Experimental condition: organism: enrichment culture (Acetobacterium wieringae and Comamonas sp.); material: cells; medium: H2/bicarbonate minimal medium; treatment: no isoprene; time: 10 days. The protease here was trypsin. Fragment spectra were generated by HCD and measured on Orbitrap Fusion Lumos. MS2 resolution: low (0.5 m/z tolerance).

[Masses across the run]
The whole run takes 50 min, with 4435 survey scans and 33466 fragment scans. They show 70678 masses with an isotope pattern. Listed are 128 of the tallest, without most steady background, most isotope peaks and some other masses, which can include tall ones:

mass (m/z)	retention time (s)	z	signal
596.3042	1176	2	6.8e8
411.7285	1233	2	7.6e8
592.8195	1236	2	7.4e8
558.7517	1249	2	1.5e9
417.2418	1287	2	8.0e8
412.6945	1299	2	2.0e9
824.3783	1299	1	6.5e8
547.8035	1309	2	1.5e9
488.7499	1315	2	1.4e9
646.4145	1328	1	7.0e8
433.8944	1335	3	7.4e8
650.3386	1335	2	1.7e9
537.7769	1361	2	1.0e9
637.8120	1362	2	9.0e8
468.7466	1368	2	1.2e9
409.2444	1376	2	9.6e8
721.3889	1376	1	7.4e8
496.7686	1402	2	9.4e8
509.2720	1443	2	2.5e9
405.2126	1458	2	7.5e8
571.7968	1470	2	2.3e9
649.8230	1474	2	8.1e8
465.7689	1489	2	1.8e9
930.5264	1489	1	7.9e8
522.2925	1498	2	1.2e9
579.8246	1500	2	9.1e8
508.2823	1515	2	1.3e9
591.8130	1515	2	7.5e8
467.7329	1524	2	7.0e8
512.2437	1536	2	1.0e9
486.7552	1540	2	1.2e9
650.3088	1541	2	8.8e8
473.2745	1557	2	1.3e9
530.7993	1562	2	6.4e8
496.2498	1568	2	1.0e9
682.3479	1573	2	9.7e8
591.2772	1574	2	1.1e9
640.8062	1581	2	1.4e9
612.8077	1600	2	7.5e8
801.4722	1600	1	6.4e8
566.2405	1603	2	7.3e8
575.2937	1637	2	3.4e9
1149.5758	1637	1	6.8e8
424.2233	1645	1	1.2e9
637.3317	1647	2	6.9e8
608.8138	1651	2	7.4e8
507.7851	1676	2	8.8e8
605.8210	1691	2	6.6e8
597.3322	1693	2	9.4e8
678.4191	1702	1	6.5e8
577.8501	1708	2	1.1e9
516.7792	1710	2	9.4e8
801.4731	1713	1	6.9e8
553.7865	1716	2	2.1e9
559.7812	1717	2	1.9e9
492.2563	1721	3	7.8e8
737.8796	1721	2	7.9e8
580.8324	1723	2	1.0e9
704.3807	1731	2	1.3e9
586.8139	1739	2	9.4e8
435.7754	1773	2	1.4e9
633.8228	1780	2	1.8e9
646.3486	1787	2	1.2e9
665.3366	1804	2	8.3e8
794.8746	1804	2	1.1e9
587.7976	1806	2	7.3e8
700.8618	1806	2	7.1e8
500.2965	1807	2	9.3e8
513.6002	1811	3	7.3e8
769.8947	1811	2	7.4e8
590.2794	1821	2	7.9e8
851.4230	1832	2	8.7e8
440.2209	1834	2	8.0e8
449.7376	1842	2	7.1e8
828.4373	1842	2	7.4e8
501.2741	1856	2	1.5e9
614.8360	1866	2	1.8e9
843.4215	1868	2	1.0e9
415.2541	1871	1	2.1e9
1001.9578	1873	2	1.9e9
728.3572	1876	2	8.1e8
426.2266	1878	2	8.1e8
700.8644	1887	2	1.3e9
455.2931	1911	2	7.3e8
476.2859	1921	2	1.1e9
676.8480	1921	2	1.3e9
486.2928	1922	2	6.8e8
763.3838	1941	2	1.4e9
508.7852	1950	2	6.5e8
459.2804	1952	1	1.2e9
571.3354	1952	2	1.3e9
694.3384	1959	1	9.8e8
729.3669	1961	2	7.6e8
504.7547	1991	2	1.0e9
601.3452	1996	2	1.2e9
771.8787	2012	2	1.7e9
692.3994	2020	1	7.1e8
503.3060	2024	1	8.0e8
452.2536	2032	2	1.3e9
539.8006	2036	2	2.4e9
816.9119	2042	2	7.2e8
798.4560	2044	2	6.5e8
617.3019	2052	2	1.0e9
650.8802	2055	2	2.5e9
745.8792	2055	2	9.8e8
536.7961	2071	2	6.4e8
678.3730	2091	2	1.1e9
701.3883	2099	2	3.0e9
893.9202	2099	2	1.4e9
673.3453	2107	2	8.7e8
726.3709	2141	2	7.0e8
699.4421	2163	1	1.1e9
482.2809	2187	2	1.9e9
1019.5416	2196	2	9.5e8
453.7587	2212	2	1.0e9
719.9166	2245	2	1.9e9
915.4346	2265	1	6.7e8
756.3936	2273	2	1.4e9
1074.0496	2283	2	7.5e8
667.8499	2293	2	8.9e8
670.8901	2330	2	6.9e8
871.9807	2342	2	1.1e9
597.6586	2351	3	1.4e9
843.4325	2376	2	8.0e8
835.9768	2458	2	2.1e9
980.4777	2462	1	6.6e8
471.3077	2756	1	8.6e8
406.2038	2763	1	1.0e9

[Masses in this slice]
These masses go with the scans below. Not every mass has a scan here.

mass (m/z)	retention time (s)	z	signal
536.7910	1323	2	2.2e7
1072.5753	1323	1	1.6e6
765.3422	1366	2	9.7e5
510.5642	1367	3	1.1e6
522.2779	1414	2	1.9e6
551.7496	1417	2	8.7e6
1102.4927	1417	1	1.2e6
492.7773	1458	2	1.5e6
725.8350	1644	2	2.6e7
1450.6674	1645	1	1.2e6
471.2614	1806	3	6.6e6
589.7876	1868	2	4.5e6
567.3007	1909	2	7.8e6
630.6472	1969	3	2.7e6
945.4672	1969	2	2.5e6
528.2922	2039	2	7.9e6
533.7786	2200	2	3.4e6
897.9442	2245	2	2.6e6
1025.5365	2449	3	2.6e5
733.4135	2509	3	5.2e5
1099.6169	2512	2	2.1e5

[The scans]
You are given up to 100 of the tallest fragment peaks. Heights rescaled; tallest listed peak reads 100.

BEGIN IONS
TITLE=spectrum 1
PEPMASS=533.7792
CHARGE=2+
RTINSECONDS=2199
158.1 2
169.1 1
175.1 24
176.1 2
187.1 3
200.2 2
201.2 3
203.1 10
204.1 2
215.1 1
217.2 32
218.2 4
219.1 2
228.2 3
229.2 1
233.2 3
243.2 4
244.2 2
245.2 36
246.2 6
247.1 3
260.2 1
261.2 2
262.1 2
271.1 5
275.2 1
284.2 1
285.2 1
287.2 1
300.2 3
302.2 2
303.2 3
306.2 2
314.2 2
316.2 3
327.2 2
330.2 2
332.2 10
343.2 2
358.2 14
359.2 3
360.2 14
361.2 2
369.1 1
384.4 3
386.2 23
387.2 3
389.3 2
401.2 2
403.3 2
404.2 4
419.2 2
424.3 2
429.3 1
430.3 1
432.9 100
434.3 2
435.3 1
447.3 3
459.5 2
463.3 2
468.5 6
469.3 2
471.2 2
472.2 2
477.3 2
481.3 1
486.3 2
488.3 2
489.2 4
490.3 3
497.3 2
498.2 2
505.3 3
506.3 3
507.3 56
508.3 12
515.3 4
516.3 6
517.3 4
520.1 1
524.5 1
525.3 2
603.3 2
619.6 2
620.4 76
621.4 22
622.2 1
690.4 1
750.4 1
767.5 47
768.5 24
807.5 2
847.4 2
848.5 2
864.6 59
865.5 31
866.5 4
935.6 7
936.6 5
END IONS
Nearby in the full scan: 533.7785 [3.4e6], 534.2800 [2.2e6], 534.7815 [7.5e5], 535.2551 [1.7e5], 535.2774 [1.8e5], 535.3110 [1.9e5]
Candidate: MAPFIFGQR
Assignment confidence: 0.99
Competing matches: none
Peak labels: 175.1 y1 or a2 | 203.1 b2 | 300.2 b3 | 303.2 y2 | 360.2 y3 | 361.2 y3 isotope | 419.2 a4 | 432.9 y7++ | 447.3 b4 | 468.5 y8++ | 507.3 y4 | 508.3 y4 isotope | 620.4 y5 | 621.4 y5 isotope | 767.5 y6 | 768.5 y6 isotope | 864.6 y7 | 865.5 y7 isotope | 935.6 y8 | 936.6 y8 isotope

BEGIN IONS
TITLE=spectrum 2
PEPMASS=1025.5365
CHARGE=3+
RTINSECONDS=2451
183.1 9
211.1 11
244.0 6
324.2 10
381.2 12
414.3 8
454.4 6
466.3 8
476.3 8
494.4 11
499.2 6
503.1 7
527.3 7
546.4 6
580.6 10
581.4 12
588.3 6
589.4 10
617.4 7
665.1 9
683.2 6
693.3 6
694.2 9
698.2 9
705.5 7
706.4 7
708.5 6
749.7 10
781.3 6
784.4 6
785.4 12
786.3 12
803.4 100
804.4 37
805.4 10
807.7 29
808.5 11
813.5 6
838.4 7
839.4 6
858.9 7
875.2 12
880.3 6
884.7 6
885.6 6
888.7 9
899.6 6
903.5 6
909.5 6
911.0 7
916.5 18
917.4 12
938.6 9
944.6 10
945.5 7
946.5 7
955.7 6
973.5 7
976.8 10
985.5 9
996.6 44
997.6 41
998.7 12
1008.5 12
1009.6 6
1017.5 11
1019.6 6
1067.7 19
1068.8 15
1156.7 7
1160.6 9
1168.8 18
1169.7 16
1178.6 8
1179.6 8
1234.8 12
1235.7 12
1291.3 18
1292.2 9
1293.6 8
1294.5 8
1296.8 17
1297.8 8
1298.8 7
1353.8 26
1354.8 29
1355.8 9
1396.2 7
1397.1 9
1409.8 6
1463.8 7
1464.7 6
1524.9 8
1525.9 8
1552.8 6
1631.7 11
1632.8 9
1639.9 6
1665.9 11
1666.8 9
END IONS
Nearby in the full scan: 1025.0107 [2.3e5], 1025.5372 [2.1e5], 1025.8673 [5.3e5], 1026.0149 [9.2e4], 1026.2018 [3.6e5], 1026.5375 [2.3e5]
Candidate: LGIPLIGVVDTNHNPAGIDYVIPGNDDSAK
Assignment confidence: 0.90
Competing matches: none
Peak labels: 381.2 b4 | 466.3 a5 | 476.3 b5-H2O | 494.4 b5 | 589.4 b6-H2O | 785.4 y8-H2O | 786.3 y8-NH3 | 803.4 y8 | 804.4 y8 isotope | 916.5 y9 | 917.4 y9 isotope | 1156.7 y22++ | 1160.6 y11-H2O | 1178.6 y11 | 1234.8 y24++ | 1291.3 y25++ | 1293.6 y12 | 1294.5 y12 isotope | 1396.2 y27++ | 1463.8 y14 | 1631.7 y16 | 1632.8 y16 isotope

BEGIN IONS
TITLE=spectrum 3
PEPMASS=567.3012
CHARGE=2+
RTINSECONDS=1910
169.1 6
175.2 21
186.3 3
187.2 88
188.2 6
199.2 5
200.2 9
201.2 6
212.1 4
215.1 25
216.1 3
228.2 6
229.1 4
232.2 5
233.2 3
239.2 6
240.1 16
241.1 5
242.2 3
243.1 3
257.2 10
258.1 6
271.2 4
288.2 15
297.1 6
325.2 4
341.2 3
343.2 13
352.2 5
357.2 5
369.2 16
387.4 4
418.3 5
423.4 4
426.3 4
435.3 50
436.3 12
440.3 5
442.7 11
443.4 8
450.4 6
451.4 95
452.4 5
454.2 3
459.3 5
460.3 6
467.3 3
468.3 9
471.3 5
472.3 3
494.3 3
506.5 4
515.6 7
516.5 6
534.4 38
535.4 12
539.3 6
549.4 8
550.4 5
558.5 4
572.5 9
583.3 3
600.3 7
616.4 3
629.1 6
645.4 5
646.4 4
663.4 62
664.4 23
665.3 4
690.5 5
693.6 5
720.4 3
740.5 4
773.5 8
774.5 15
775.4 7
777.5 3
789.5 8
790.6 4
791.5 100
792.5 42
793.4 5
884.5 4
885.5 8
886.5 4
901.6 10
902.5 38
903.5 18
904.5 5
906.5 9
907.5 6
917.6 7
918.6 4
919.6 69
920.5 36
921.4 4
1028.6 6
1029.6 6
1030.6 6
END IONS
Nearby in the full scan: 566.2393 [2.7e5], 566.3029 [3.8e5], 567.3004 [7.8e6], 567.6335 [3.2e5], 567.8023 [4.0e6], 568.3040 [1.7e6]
Candidate: DVQQEVFIR
Assignment confidence: 0.99
Competing matches: none
Peak labels: 175.2 y1 | 187.2 a2 | 215.1 b2 | 271.2 y2-NH3 | 288.2 y2 | 325.2 b3-H2O | 343.2 b3 | 418.3 y3-NH3 | 435.3 y3 | 436.3 y3 isotope | 451.4 y7-H2O++ | 454.2 b4-NH3 | 471.3 b4 | 534.4 y4 | 535.4 y4 isotope | 583.3 b5-NH3 | 600.3 b5 | 645.4 y5-H2O | 663.4 y5 | 664.4 y5 isotope | 773.5 y6-H2O | 774.5 y6-NH3 | 775.4 y6-NH3 isotope | 791.5 y6 | 792.5 y6 isotope | 901.6 y7-H2O | 902.5 y7-NH3 | 903.5 y7-NH3 isotope | 919.6 y7 | 920.5 y7 isotope

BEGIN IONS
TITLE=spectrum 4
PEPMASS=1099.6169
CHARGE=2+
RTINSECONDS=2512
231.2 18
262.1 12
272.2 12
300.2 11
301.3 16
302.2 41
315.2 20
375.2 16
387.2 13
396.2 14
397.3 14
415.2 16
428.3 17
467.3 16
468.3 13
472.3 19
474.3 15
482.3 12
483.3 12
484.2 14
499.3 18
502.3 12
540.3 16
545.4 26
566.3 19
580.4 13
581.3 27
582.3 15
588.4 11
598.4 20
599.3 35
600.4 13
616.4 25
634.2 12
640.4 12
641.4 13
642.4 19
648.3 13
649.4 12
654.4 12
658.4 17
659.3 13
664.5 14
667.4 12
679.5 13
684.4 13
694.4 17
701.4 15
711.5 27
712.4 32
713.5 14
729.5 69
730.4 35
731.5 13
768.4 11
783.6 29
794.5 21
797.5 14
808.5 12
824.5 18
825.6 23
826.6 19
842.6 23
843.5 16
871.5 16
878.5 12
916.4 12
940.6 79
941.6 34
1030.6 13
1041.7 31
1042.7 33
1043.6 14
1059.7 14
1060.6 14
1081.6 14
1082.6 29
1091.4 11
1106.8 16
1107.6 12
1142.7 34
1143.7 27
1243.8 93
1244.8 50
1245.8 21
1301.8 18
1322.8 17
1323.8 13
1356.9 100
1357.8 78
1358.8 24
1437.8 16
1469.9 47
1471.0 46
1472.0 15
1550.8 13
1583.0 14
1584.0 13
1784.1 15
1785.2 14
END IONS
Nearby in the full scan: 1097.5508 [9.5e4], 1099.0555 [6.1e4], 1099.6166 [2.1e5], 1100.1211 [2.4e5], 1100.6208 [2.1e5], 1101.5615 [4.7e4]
Candidate: TEAISNLIITTTPNAIAVLDK
Assignment confidence: 0.99
Competing matches: none
Peak labels: 231.2 b2 | 262.1 y2 | 302.2 b3 | 375.2 y3 | 387.2 a4 | 415.2 b4 | 474.3 y4 or a5 | 484.2 b5-H2O | 502.3 b5 | 545.4 y5 | 588.4 a6 | 598.4 b6-H2O | 599.3 b6-NH3 | 600.4 b6-NH3 isotope | 616.4 b6 | 658.4 y6 | 701.4 a7 | 711.5 b7-H2O or y7-H2O | 712.4 b7-NH3 | 713.5 b7-NH3 isotope | 729.5 b7 or y7 | 824.5 b8-H2O | 825.6 y8-H2O or b8-NH3 | 842.6 b8 | 940.6 y9 | 941.6 y9 isotope | 1041.7 y10 | 1142.7 y11 | 1143.7 y11 isotope | 1243.8 y12 | 1244.8 y12 isotope | 1356.9 y13 | 1357.8 y13 isotope | 1469.9 y14 | 1471.0 y14 isotope | 1583.0 y15 | 1584.0 y15 isotope | 1784.1 y17 | 1785.2 y17 isotope

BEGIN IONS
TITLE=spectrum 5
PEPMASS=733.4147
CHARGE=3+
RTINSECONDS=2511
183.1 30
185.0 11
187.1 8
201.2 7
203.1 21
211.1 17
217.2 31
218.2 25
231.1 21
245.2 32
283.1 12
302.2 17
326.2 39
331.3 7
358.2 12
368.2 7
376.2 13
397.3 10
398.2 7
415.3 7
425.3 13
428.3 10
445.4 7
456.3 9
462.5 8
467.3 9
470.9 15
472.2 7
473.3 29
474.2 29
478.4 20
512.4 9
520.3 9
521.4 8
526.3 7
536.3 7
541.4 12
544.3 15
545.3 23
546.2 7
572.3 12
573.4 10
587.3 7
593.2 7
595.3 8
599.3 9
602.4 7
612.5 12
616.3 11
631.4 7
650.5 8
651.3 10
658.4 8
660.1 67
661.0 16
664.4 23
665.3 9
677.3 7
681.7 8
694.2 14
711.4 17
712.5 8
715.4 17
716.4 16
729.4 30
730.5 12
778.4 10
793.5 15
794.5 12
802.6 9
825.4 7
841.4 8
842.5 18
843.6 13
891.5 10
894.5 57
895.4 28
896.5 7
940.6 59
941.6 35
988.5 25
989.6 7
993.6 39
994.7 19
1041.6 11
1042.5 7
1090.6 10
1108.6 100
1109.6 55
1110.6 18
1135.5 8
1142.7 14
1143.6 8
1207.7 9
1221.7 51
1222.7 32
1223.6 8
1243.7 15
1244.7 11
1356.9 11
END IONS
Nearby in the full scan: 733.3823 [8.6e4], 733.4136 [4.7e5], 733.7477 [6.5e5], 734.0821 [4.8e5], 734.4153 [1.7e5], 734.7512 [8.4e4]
The same neutral mass as scan 4, at another charge and at about the same time. Shared peaks include scan 4's b8, y5, y6, y9, y10, y11, y12 and y13.
Candidate: TEAISNLIITTTPNAIAVLDK
Assignment confidence: 0.98
Competing matches: none
Peak labels: 203.1 a2 | 231.1 b2 | 245.2 y2-NH3 | 302.2 b3 | 358.2 y3-NH3 | 397.3 b4-H2O | 415.3 b4 | 456.3 y4-H2O | 470.9 y9++ | 545.3 y5 | 546.2 y5 isotope | 599.3 b6-NH3 | 616.3 b6 | 658.4 y6 | 711.4 b7-H2O or y7-H2O | 729.4 y7 or b7 | 842.5 b8 | 843.6 y8 | 940.6 y9 | 941.6 y9 isotope | 1041.6 y10 | 1042.5 y10 isotope | 1142.7 y11 | 1143.6 y11 isotope | 1243.7 y12 | 1244.7 y12 isotope | 1356.9 y13

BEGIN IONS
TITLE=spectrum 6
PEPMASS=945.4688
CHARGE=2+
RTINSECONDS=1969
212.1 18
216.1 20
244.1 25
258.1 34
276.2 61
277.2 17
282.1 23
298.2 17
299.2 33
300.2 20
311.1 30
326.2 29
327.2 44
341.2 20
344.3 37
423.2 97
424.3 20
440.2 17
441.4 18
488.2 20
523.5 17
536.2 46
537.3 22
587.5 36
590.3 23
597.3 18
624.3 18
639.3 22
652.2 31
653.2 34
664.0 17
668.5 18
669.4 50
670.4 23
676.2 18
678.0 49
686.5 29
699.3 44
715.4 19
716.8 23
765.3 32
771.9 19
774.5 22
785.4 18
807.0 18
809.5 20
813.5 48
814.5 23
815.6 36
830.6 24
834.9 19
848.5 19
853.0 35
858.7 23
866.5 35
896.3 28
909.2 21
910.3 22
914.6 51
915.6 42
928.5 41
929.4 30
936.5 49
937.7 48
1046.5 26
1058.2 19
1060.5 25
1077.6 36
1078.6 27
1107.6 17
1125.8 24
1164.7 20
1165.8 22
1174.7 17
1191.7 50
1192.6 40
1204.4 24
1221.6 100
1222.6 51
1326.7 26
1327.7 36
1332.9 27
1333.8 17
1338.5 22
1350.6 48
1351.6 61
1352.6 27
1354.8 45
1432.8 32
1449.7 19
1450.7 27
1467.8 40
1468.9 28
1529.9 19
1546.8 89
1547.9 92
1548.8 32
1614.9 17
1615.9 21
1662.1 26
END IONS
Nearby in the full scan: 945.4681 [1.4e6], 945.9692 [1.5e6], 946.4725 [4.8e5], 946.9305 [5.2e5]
Candidate: KTNPVEGSYTNYLFEK
Assignment confidence: 0.99
Competing matches: none
Peak labels: 276.2 y2 | 326.2 b3-H2O | 327.2 b3-NH3 | 344.3 b3 | 423.2 y3 | 441.4 b4 | 536.2 y4 | 537.3 y4 isotope | 669.4 b6 | 670.4 b6 isotope | 678.0 b12++ | 699.3 y5 | 785.4 a8 | 813.5 y6 or b8 | 914.6 y7 | 936.5 parent-H2O++ | 1060.5 b10-NH3 or y8-NH3 | 1077.6 y8 | 1078.6 y8 isotope | 1164.7 y9 | 1174.7 b11-NH3 | 1191.7 b11 | 1192.6 b11 isotope | 1221.6 y10 | 1222.6 y10 isotope | 1326.7 a12 | 1350.6 y11 | 1354.8 b12 | 1449.7 y12 | 1450.7 b13-NH3 | 1467.8 b13 | 1468.9 b13 isotope | 1546.8 y13 | 1547.9 y13 isotope | 1614.9 b14 | 1615.9 b14 isotope

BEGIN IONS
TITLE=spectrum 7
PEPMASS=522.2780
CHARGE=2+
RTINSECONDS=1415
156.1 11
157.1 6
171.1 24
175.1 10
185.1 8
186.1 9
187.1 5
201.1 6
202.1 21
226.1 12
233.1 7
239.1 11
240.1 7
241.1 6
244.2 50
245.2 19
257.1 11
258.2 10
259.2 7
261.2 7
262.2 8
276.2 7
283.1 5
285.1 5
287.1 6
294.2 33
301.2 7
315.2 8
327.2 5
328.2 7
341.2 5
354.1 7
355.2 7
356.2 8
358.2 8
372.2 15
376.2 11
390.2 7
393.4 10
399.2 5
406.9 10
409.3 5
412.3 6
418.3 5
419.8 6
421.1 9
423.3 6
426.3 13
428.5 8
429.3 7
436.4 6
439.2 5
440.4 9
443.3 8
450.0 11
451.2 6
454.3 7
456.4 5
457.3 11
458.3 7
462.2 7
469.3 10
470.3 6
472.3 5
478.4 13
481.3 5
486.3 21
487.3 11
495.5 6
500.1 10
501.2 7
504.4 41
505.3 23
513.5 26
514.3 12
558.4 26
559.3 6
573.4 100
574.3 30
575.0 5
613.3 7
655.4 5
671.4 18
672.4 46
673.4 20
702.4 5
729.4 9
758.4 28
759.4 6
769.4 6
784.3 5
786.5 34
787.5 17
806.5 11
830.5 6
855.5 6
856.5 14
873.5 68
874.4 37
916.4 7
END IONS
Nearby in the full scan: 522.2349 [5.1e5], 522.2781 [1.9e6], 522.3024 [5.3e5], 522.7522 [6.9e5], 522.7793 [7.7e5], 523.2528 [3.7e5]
Candidate: GLSNVSNGAPK
Assignment confidence: 0.99
Competing matches: none
Peak labels: 171.1 b2 | 244.2 y2 | 258.2 b3 | 315.2 y3 | 372.2 b4 or y4 | 443.3 a5 | 454.3 b5-NH3 | 469.3 y5-NH3 | 486.3 y5 | 513.5 parent-H2O++ | 558.4 b6 | 559.3 b6 isotope | 573.4 y6 | 574.3 y6 isotope | 672.4 y7 | 673.4 y7 isotope | 729.4 b8 | 769.4 y8-NH3 | 786.5 y8 | 787.5 y8 isotope | 855.5 y9-H2O | 856.5 y9-NH3 | 873.5 y9 | 874.4 y9 isotope

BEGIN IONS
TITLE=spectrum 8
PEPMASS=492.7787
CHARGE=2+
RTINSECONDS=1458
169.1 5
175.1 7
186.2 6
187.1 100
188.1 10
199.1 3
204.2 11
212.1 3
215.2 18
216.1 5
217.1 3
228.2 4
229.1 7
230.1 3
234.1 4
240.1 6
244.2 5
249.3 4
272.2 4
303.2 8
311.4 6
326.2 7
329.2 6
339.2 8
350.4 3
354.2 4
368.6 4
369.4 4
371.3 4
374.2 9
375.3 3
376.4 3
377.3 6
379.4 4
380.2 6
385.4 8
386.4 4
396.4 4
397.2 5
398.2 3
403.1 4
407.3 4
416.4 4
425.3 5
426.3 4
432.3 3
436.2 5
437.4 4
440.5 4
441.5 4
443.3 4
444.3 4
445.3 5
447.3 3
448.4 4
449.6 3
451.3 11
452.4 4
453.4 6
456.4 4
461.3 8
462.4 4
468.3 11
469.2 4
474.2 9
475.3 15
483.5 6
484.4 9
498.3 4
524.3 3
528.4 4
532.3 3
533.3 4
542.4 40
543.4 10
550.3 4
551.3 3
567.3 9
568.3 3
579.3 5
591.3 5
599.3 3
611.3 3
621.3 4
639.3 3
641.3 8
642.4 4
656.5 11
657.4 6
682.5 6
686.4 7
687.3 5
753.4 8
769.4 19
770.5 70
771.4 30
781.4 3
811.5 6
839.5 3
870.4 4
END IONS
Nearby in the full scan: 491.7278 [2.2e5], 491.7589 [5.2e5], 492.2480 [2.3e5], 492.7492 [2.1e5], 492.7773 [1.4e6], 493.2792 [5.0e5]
Candidate: TINNPAAVGK
Assignment confidence: 0.90
Competing matches: none
Peak labels: 187.1 a2 | 204.2 y2 | 215.2 b2 | 303.2 y3 | 329.2 b3 | 374.2 y4 | 425.3 b4-H2O | 443.3 b4 | 445.3 y5 | 542.4 y6 | 543.4 y6 isotope | 611.3 b6 | 656.5 y7 | 657.4 y7 isotope | 753.4 y8-NH3 | 770.5 y8 | 771.4 y8 isotope | 781.4 b8

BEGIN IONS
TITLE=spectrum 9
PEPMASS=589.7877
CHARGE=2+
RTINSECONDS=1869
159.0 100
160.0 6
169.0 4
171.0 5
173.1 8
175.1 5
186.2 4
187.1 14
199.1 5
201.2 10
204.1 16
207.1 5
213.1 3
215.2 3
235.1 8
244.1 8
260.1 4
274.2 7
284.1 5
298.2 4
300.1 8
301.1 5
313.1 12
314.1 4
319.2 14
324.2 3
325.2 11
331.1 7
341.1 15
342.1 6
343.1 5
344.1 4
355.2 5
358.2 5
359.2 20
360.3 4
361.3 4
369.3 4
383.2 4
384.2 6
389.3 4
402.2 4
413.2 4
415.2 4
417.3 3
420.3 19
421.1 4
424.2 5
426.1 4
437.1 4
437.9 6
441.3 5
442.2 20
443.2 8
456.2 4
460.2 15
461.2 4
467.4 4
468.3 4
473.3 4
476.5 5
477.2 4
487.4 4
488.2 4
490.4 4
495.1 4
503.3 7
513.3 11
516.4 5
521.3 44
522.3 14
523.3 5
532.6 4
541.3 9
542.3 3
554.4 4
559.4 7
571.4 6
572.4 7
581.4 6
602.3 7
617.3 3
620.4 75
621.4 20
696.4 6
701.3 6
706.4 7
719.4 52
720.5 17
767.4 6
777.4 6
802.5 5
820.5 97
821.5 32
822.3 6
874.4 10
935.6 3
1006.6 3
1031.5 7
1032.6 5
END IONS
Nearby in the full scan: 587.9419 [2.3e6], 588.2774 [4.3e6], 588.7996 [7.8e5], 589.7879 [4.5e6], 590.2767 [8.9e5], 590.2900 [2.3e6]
Candidate: DGWTVVTTDGK
Assignment confidence: 0.99
Competing matches: none
Peak labels: 159.0 Imm-W | 173.1 b2 | 186.2 y2-H2O | 187.1 y2-NH3 | 204.1 y2 | 319.2 y3 | 331.1 a3 | 341.1 b3-H2O | 359.2 b3 | 402.2 y4-H2O | 420.3 y4 | 421.1 y4 isotope | 442.2 b4-H2O | 443.2 b4-H2O isotope | 460.2 b4 | 461.2 b4 isotope | 503.3 y5-H2O | 521.3 y5 | 522.3 y5 isotope | 541.3 b5-H2O | 542.3 b5-H2O isotope | 559.4 b5 | 602.3 y6-H2O | 620.4 y6 | 621.4 y6 isotope | 719.4 y7 | 720.5 y7 isotope | 802.5 y8-H2O | 820.5 y8 | 821.5 y8 isotope | 1006.6 y9

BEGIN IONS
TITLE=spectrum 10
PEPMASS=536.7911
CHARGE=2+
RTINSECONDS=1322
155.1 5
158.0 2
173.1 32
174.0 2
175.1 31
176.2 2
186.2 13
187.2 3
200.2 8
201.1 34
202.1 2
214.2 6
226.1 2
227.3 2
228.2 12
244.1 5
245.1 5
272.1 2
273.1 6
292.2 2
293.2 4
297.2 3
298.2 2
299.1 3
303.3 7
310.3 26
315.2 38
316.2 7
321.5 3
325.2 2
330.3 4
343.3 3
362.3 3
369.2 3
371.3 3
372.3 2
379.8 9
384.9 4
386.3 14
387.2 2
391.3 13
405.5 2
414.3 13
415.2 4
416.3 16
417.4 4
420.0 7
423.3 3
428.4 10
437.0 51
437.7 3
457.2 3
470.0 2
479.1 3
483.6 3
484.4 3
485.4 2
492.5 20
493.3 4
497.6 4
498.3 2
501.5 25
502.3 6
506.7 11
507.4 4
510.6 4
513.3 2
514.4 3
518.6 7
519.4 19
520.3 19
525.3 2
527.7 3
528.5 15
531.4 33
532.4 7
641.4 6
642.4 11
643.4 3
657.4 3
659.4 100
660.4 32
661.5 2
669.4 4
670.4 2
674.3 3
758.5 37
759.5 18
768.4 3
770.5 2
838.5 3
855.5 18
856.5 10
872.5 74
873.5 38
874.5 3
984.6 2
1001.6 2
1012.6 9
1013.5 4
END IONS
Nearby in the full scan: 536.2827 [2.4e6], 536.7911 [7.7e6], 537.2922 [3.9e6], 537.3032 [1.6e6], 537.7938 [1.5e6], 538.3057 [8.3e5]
Candidate: AENVQDIKR
Assignment confidence: 0.99
Competing matches: none
Peak labels: 173.1 a2 | 175.1 y1 | 201.1 b2 | 297.2 b3-H2O | 303.3 y2 | 315.2 b3 | 379.8 y6++ | 386.3 a4 | 414.3 b4 | 415.2 b4 isotope | 416.3 y3 | 417.4 y3 isotope | 437.0 y7++ | 492.5 y8-H2O++ | 501.5 y8++ | 513.3 y4-H2O | 525.3 b5-NH3 | 531.4 y4 | 532.4 y4 isotope | 641.4 y5-H2O | 642.4 y5-NH3 | 643.4 y5-NH3 isotope | 657.4 b6 | 659.4 y5 | 660.4 y5 isotope | 758.5 y6 | 759.5 y6 isotope | 770.5 b7 | 855.5 y7-NH3 | 856.5 y7-NH3 isotope | 872.5 y7 | 873.5 y7 isotope | 984.6 y8-NH3 | 1001.6 y8

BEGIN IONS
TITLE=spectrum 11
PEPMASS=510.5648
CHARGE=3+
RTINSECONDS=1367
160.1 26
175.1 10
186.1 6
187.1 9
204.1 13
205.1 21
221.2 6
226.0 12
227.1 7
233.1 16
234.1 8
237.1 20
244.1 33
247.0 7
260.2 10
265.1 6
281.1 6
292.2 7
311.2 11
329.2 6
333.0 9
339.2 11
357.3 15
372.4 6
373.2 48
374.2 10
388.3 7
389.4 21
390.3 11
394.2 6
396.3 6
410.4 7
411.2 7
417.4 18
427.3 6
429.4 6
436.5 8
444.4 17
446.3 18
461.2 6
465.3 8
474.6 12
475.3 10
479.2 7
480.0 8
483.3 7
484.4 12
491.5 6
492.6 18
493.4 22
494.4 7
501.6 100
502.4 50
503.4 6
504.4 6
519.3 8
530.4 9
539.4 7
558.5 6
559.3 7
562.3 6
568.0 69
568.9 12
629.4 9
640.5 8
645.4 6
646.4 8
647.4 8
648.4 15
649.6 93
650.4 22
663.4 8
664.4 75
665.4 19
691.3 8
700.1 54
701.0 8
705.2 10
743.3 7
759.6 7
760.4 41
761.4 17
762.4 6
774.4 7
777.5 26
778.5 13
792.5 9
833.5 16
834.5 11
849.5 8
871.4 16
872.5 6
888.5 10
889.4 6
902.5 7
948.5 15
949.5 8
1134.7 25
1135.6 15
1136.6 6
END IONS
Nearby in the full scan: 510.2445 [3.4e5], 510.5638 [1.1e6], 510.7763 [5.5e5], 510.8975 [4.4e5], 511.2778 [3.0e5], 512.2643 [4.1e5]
Candidate: MTYGEDGKEEGSVK
Assignment confidence: 0.99
Competing matches: none
Peak labels: 205.1 a2 | 233.1 b2 | 373.2 y4-NH3 or y11-H2O+++ | 396.3 b3 | 417.4 y8++ | 519.3 y5 | 539.4 y10++ | 568.0 y11++ | 648.4 y6 | 649.6 y12++ | 700.1 y13++ | 833.5 y8 | 834.5 y8 isotope | 948.5 y9 | 949.5 y9 isotope | 1134.7 y11 | 1135.6 y11 isotope

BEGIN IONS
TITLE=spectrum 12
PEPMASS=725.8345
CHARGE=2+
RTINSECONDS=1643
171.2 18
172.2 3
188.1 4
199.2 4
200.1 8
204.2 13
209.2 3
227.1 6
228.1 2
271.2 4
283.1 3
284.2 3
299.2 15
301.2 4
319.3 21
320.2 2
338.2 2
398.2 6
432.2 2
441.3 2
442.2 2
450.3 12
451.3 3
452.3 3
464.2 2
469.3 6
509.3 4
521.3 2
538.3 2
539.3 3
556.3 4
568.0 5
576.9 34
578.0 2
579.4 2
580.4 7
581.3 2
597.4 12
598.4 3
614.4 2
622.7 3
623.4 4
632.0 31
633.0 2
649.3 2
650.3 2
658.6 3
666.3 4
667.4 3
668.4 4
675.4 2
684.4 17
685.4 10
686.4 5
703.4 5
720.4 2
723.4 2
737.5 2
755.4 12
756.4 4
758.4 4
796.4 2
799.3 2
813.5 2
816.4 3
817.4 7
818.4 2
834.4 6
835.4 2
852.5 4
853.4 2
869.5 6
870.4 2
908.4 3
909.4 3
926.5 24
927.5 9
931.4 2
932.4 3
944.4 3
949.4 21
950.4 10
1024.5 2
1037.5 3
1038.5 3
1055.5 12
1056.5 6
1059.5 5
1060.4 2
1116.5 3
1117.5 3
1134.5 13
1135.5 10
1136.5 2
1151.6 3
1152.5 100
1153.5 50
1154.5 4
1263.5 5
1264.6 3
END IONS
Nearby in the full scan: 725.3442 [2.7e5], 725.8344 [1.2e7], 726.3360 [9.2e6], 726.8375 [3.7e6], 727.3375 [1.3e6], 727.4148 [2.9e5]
Candidate: VAQPEGNASFMN(deam)GK
Assignment confidence: 0.99
Competing matches: none
Peak labels: 171.2 b2 | 204.2 y2 | 271.2 a3 | 299.2 b3 | 301.2 y3-H2O | 319.3 y3 | 432.2 y4-H2O | 450.3 y4 | 451.3 y4 isotope | 576.9 y11++ | 579.4 y5-H2O | 580.4 y5-NH3 | 581.3 y5-NH3 isotope | 597.4 y5 | 598.4 y5 isotope | 632.0 y12-H2O++ | 666.3 y6-H2O | 684.4 y6 | 737.5 y7-H2O | 755.4 y7 | 756.4 y7 isotope | 852.5 y8-NH3 | 853.4 y8-NH3 isotope | 869.5 y8 | 870.4 y8 isotope | 908.4 y9-H2O | 926.5 y9 | 927.5 y9 isotope | 1037.5 y10-H2O | 1055.5 y10 | 1056.5 y10 isotope | 1134.5 y11-H2O | 1152.5 y11 | 1153.5 y11 isotope

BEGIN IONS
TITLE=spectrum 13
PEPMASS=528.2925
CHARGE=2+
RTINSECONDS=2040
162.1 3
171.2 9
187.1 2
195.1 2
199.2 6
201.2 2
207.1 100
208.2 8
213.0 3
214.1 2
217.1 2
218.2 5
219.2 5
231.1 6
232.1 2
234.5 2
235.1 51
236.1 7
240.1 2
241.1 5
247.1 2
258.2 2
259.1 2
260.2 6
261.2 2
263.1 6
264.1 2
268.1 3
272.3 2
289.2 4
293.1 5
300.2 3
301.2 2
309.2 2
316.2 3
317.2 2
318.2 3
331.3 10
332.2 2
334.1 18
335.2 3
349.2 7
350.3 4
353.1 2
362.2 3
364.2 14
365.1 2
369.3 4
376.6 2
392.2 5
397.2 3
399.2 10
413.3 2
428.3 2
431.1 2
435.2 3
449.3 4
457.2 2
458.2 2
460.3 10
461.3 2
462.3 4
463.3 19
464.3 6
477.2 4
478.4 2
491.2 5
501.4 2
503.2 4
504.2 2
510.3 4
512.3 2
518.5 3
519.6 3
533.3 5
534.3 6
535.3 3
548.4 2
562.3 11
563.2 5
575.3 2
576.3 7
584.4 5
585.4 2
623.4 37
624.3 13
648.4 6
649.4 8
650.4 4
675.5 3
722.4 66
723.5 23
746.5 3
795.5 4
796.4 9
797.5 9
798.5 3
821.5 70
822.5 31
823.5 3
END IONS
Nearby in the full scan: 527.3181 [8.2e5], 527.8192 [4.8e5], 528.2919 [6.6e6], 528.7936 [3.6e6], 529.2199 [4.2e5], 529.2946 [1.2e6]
Candidate: SFVVYEAIK
Assignment confidence: 0.99
Competing matches: none
Peak labels: 207.1 a2 | 217.1 b2-H2O | 235.1 b2 | 260.2 y2 | 316.2 b3-H2O | 331.3 y3 | 334.1 b3 | 460.3 y4 | 461.3 y4 isotope | 623.4 y5 | 624.3 y5 isotope | 722.4 y6 | 723.5 y6 isotope | 796.4 b7 | 821.5 y7 | 822.5 y7 isotope

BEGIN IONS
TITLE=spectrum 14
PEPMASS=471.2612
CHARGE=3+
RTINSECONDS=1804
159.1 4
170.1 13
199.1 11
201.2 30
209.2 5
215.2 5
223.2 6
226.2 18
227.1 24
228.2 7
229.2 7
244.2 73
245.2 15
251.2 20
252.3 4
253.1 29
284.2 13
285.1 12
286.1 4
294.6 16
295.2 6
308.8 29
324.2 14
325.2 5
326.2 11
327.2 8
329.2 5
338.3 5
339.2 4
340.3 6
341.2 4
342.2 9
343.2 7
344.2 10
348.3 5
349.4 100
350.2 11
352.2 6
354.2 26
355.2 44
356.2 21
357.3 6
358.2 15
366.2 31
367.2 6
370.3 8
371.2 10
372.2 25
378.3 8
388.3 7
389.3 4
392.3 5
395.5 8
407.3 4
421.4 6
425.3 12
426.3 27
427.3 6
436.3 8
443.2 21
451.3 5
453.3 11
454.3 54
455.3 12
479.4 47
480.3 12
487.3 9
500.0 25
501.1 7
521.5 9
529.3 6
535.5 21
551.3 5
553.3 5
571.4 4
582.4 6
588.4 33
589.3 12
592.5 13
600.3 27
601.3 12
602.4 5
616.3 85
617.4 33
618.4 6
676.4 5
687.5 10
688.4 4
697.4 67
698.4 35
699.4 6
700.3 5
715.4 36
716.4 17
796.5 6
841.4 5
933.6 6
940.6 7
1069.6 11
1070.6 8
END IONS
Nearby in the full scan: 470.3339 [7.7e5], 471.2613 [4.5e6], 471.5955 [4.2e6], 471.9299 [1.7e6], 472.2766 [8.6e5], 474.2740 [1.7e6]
Candidate: DIHLHVPEGAVPK
Assignment confidence: 0.99
Competing matches: none
Peak labels: 201.2 a2 | 226.2 y2-H2O | 227.1 y2-NH3 | 244.2 y2 | 338.3 a3 | 348.3 b3-H2O | 349.4 y7++ | 358.2 b6++ | 366.2 b3 | 367.2 b3 isotope | 395.5 y11+++ | 451.3 a4 | 453.3 y5-H2O | 454.3 y5-NH3 | 455.3 y5-NH3 isotope | 479.4 b4 | 480.3 b4 isotope | 500.0 b9++ | 535.5 b10++ | 582.4 y6-H2O | 588.4 a5 | 592.5 y11++ | 600.3 y6 | 601.3 y6 isotope | 616.3 b5 | 617.4 b5 isotope | 697.4 y7 | 698.4 y7 isotope | 715.4 b6 | 716.4 b6 isotope | 796.5 y8 | 933.6 y9 | 1069.6 b10 | 1070.6 b10 isotope

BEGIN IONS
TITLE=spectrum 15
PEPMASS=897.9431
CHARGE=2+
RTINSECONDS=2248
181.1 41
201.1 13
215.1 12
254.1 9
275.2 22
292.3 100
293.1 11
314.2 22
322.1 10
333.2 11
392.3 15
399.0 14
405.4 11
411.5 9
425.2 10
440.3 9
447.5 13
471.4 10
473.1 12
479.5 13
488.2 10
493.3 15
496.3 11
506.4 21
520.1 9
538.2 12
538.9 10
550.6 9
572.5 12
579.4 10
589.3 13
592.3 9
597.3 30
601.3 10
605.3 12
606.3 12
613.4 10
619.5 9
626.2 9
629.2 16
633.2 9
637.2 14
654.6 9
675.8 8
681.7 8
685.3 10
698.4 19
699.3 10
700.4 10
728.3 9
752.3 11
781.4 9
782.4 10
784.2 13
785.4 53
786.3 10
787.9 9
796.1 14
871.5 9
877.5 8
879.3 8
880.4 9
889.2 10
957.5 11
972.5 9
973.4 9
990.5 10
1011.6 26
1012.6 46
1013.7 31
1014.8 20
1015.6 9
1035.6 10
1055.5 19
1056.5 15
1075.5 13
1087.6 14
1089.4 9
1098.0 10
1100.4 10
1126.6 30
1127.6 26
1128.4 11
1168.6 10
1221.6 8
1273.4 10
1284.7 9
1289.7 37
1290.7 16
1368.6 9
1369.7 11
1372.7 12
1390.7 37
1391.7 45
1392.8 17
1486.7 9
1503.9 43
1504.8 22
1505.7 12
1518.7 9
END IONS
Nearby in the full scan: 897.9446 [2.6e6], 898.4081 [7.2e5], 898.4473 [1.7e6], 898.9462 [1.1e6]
Candidate: YQITYDLLSTTYADK
Assignment confidence: 0.99
Competing matches: none
Peak labels: 275.2 b2-NH3 | 292.3 b2 | 333.2 y3 | 405.4 b3 | 488.2 b4-H2O | 496.3 y4 | 506.4 b4 or y9++ | 579.4 y5-H2O | 597.3 y5 | 698.4 y6 | 699.3 y6 isotope | 785.4 y7 | 786.3 y7 isotope | 880.4 b7-NH3 | 889.2 parent-H2O++ | 1011.6 y9 | 1126.6 y10 | 1127.6 y10 isotope | 1289.7 y11 | 1290.7 y11 isotope | 1390.7 y12 | 1486.7 y13-NH3 | 1503.9 y13 | 1504.8 y13 isotope

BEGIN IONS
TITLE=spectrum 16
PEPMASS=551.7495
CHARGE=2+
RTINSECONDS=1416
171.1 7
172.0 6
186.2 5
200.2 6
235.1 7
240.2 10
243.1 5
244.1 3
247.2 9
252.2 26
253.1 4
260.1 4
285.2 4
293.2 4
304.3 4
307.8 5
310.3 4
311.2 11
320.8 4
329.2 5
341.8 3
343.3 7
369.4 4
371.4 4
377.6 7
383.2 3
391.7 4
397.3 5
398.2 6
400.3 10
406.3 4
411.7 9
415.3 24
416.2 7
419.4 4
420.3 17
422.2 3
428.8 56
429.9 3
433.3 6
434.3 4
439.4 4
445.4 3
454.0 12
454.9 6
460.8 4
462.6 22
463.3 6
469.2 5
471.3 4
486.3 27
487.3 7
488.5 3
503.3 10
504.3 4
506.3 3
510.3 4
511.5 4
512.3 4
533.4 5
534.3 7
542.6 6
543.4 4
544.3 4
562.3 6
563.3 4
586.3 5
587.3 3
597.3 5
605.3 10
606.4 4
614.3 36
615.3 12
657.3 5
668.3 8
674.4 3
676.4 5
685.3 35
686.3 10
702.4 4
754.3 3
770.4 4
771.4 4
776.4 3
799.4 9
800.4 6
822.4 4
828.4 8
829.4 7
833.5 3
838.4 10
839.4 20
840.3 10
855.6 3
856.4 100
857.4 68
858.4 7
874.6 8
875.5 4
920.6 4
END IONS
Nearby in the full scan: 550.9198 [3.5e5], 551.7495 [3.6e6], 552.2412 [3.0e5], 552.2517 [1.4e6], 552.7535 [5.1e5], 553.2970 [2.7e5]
Candidate: NHYAQANGID
Assignment confidence: 0.99
Competing matches: none
Peak labels: 235.1 b2-NH3 | 247.2 y2 | 252.2 b2 | 304.3 y3 | 398.2 b3-NH3 | 400.3 b7++ or y4-H2O | 415.3 b3 | 416.2 b3 isotope | 428.8 b8++ | 469.2 b4-NH3 | 471.3 y5-H2O | 486.3 b4 | 487.3 b4 isotope | 597.3 b5-NH3 | 614.3 b5 | 615.3 b5 isotope | 668.3 b6-NH3 | 685.3 b6 | 686.3 b6 isotope | 799.4 b7 | 800.4 b7 isotope | 838.4 b8-H2O | 839.4 b8-NH3 | 840.3 b8-NH3 isotope | 856.4 b8 | 857.4 b8 isotope

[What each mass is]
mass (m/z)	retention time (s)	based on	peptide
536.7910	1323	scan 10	AENVQDIKR
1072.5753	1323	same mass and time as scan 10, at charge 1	AENVQDIKR
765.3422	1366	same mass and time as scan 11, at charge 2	MTYGEDGKEEGSVK
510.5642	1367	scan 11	MTYGEDGKEEGSVK
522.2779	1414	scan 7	GLSNVSNGAPK
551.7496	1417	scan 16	NHYAQANGID
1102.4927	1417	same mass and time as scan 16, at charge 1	NHYAQANGID
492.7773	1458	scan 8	TINNPAAVGK
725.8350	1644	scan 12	VAQPEGNASFMN(deam)GK
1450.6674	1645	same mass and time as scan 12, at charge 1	VAQPEGNASFMN(deam)GK
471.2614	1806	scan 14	DIHLHVPEGAVPK
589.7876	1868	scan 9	DGWTVVTTDGK
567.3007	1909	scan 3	DVQQEVFIR
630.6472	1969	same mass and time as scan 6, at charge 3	KTNPVEGSYTNYLFEK
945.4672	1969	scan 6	KTNPVEGSYTNYLFEK
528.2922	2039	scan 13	SFVVYEAIK
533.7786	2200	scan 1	MAPFIFGQR
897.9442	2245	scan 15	YQITYDLLSTTYADK
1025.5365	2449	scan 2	LGIPLIGVVDTNHNPAGIDYVIPGNDDSAK
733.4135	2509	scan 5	TEAISNLIITTTPNAIAVLDK
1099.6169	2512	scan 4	TEAISNLIITTTPNAIAVLDK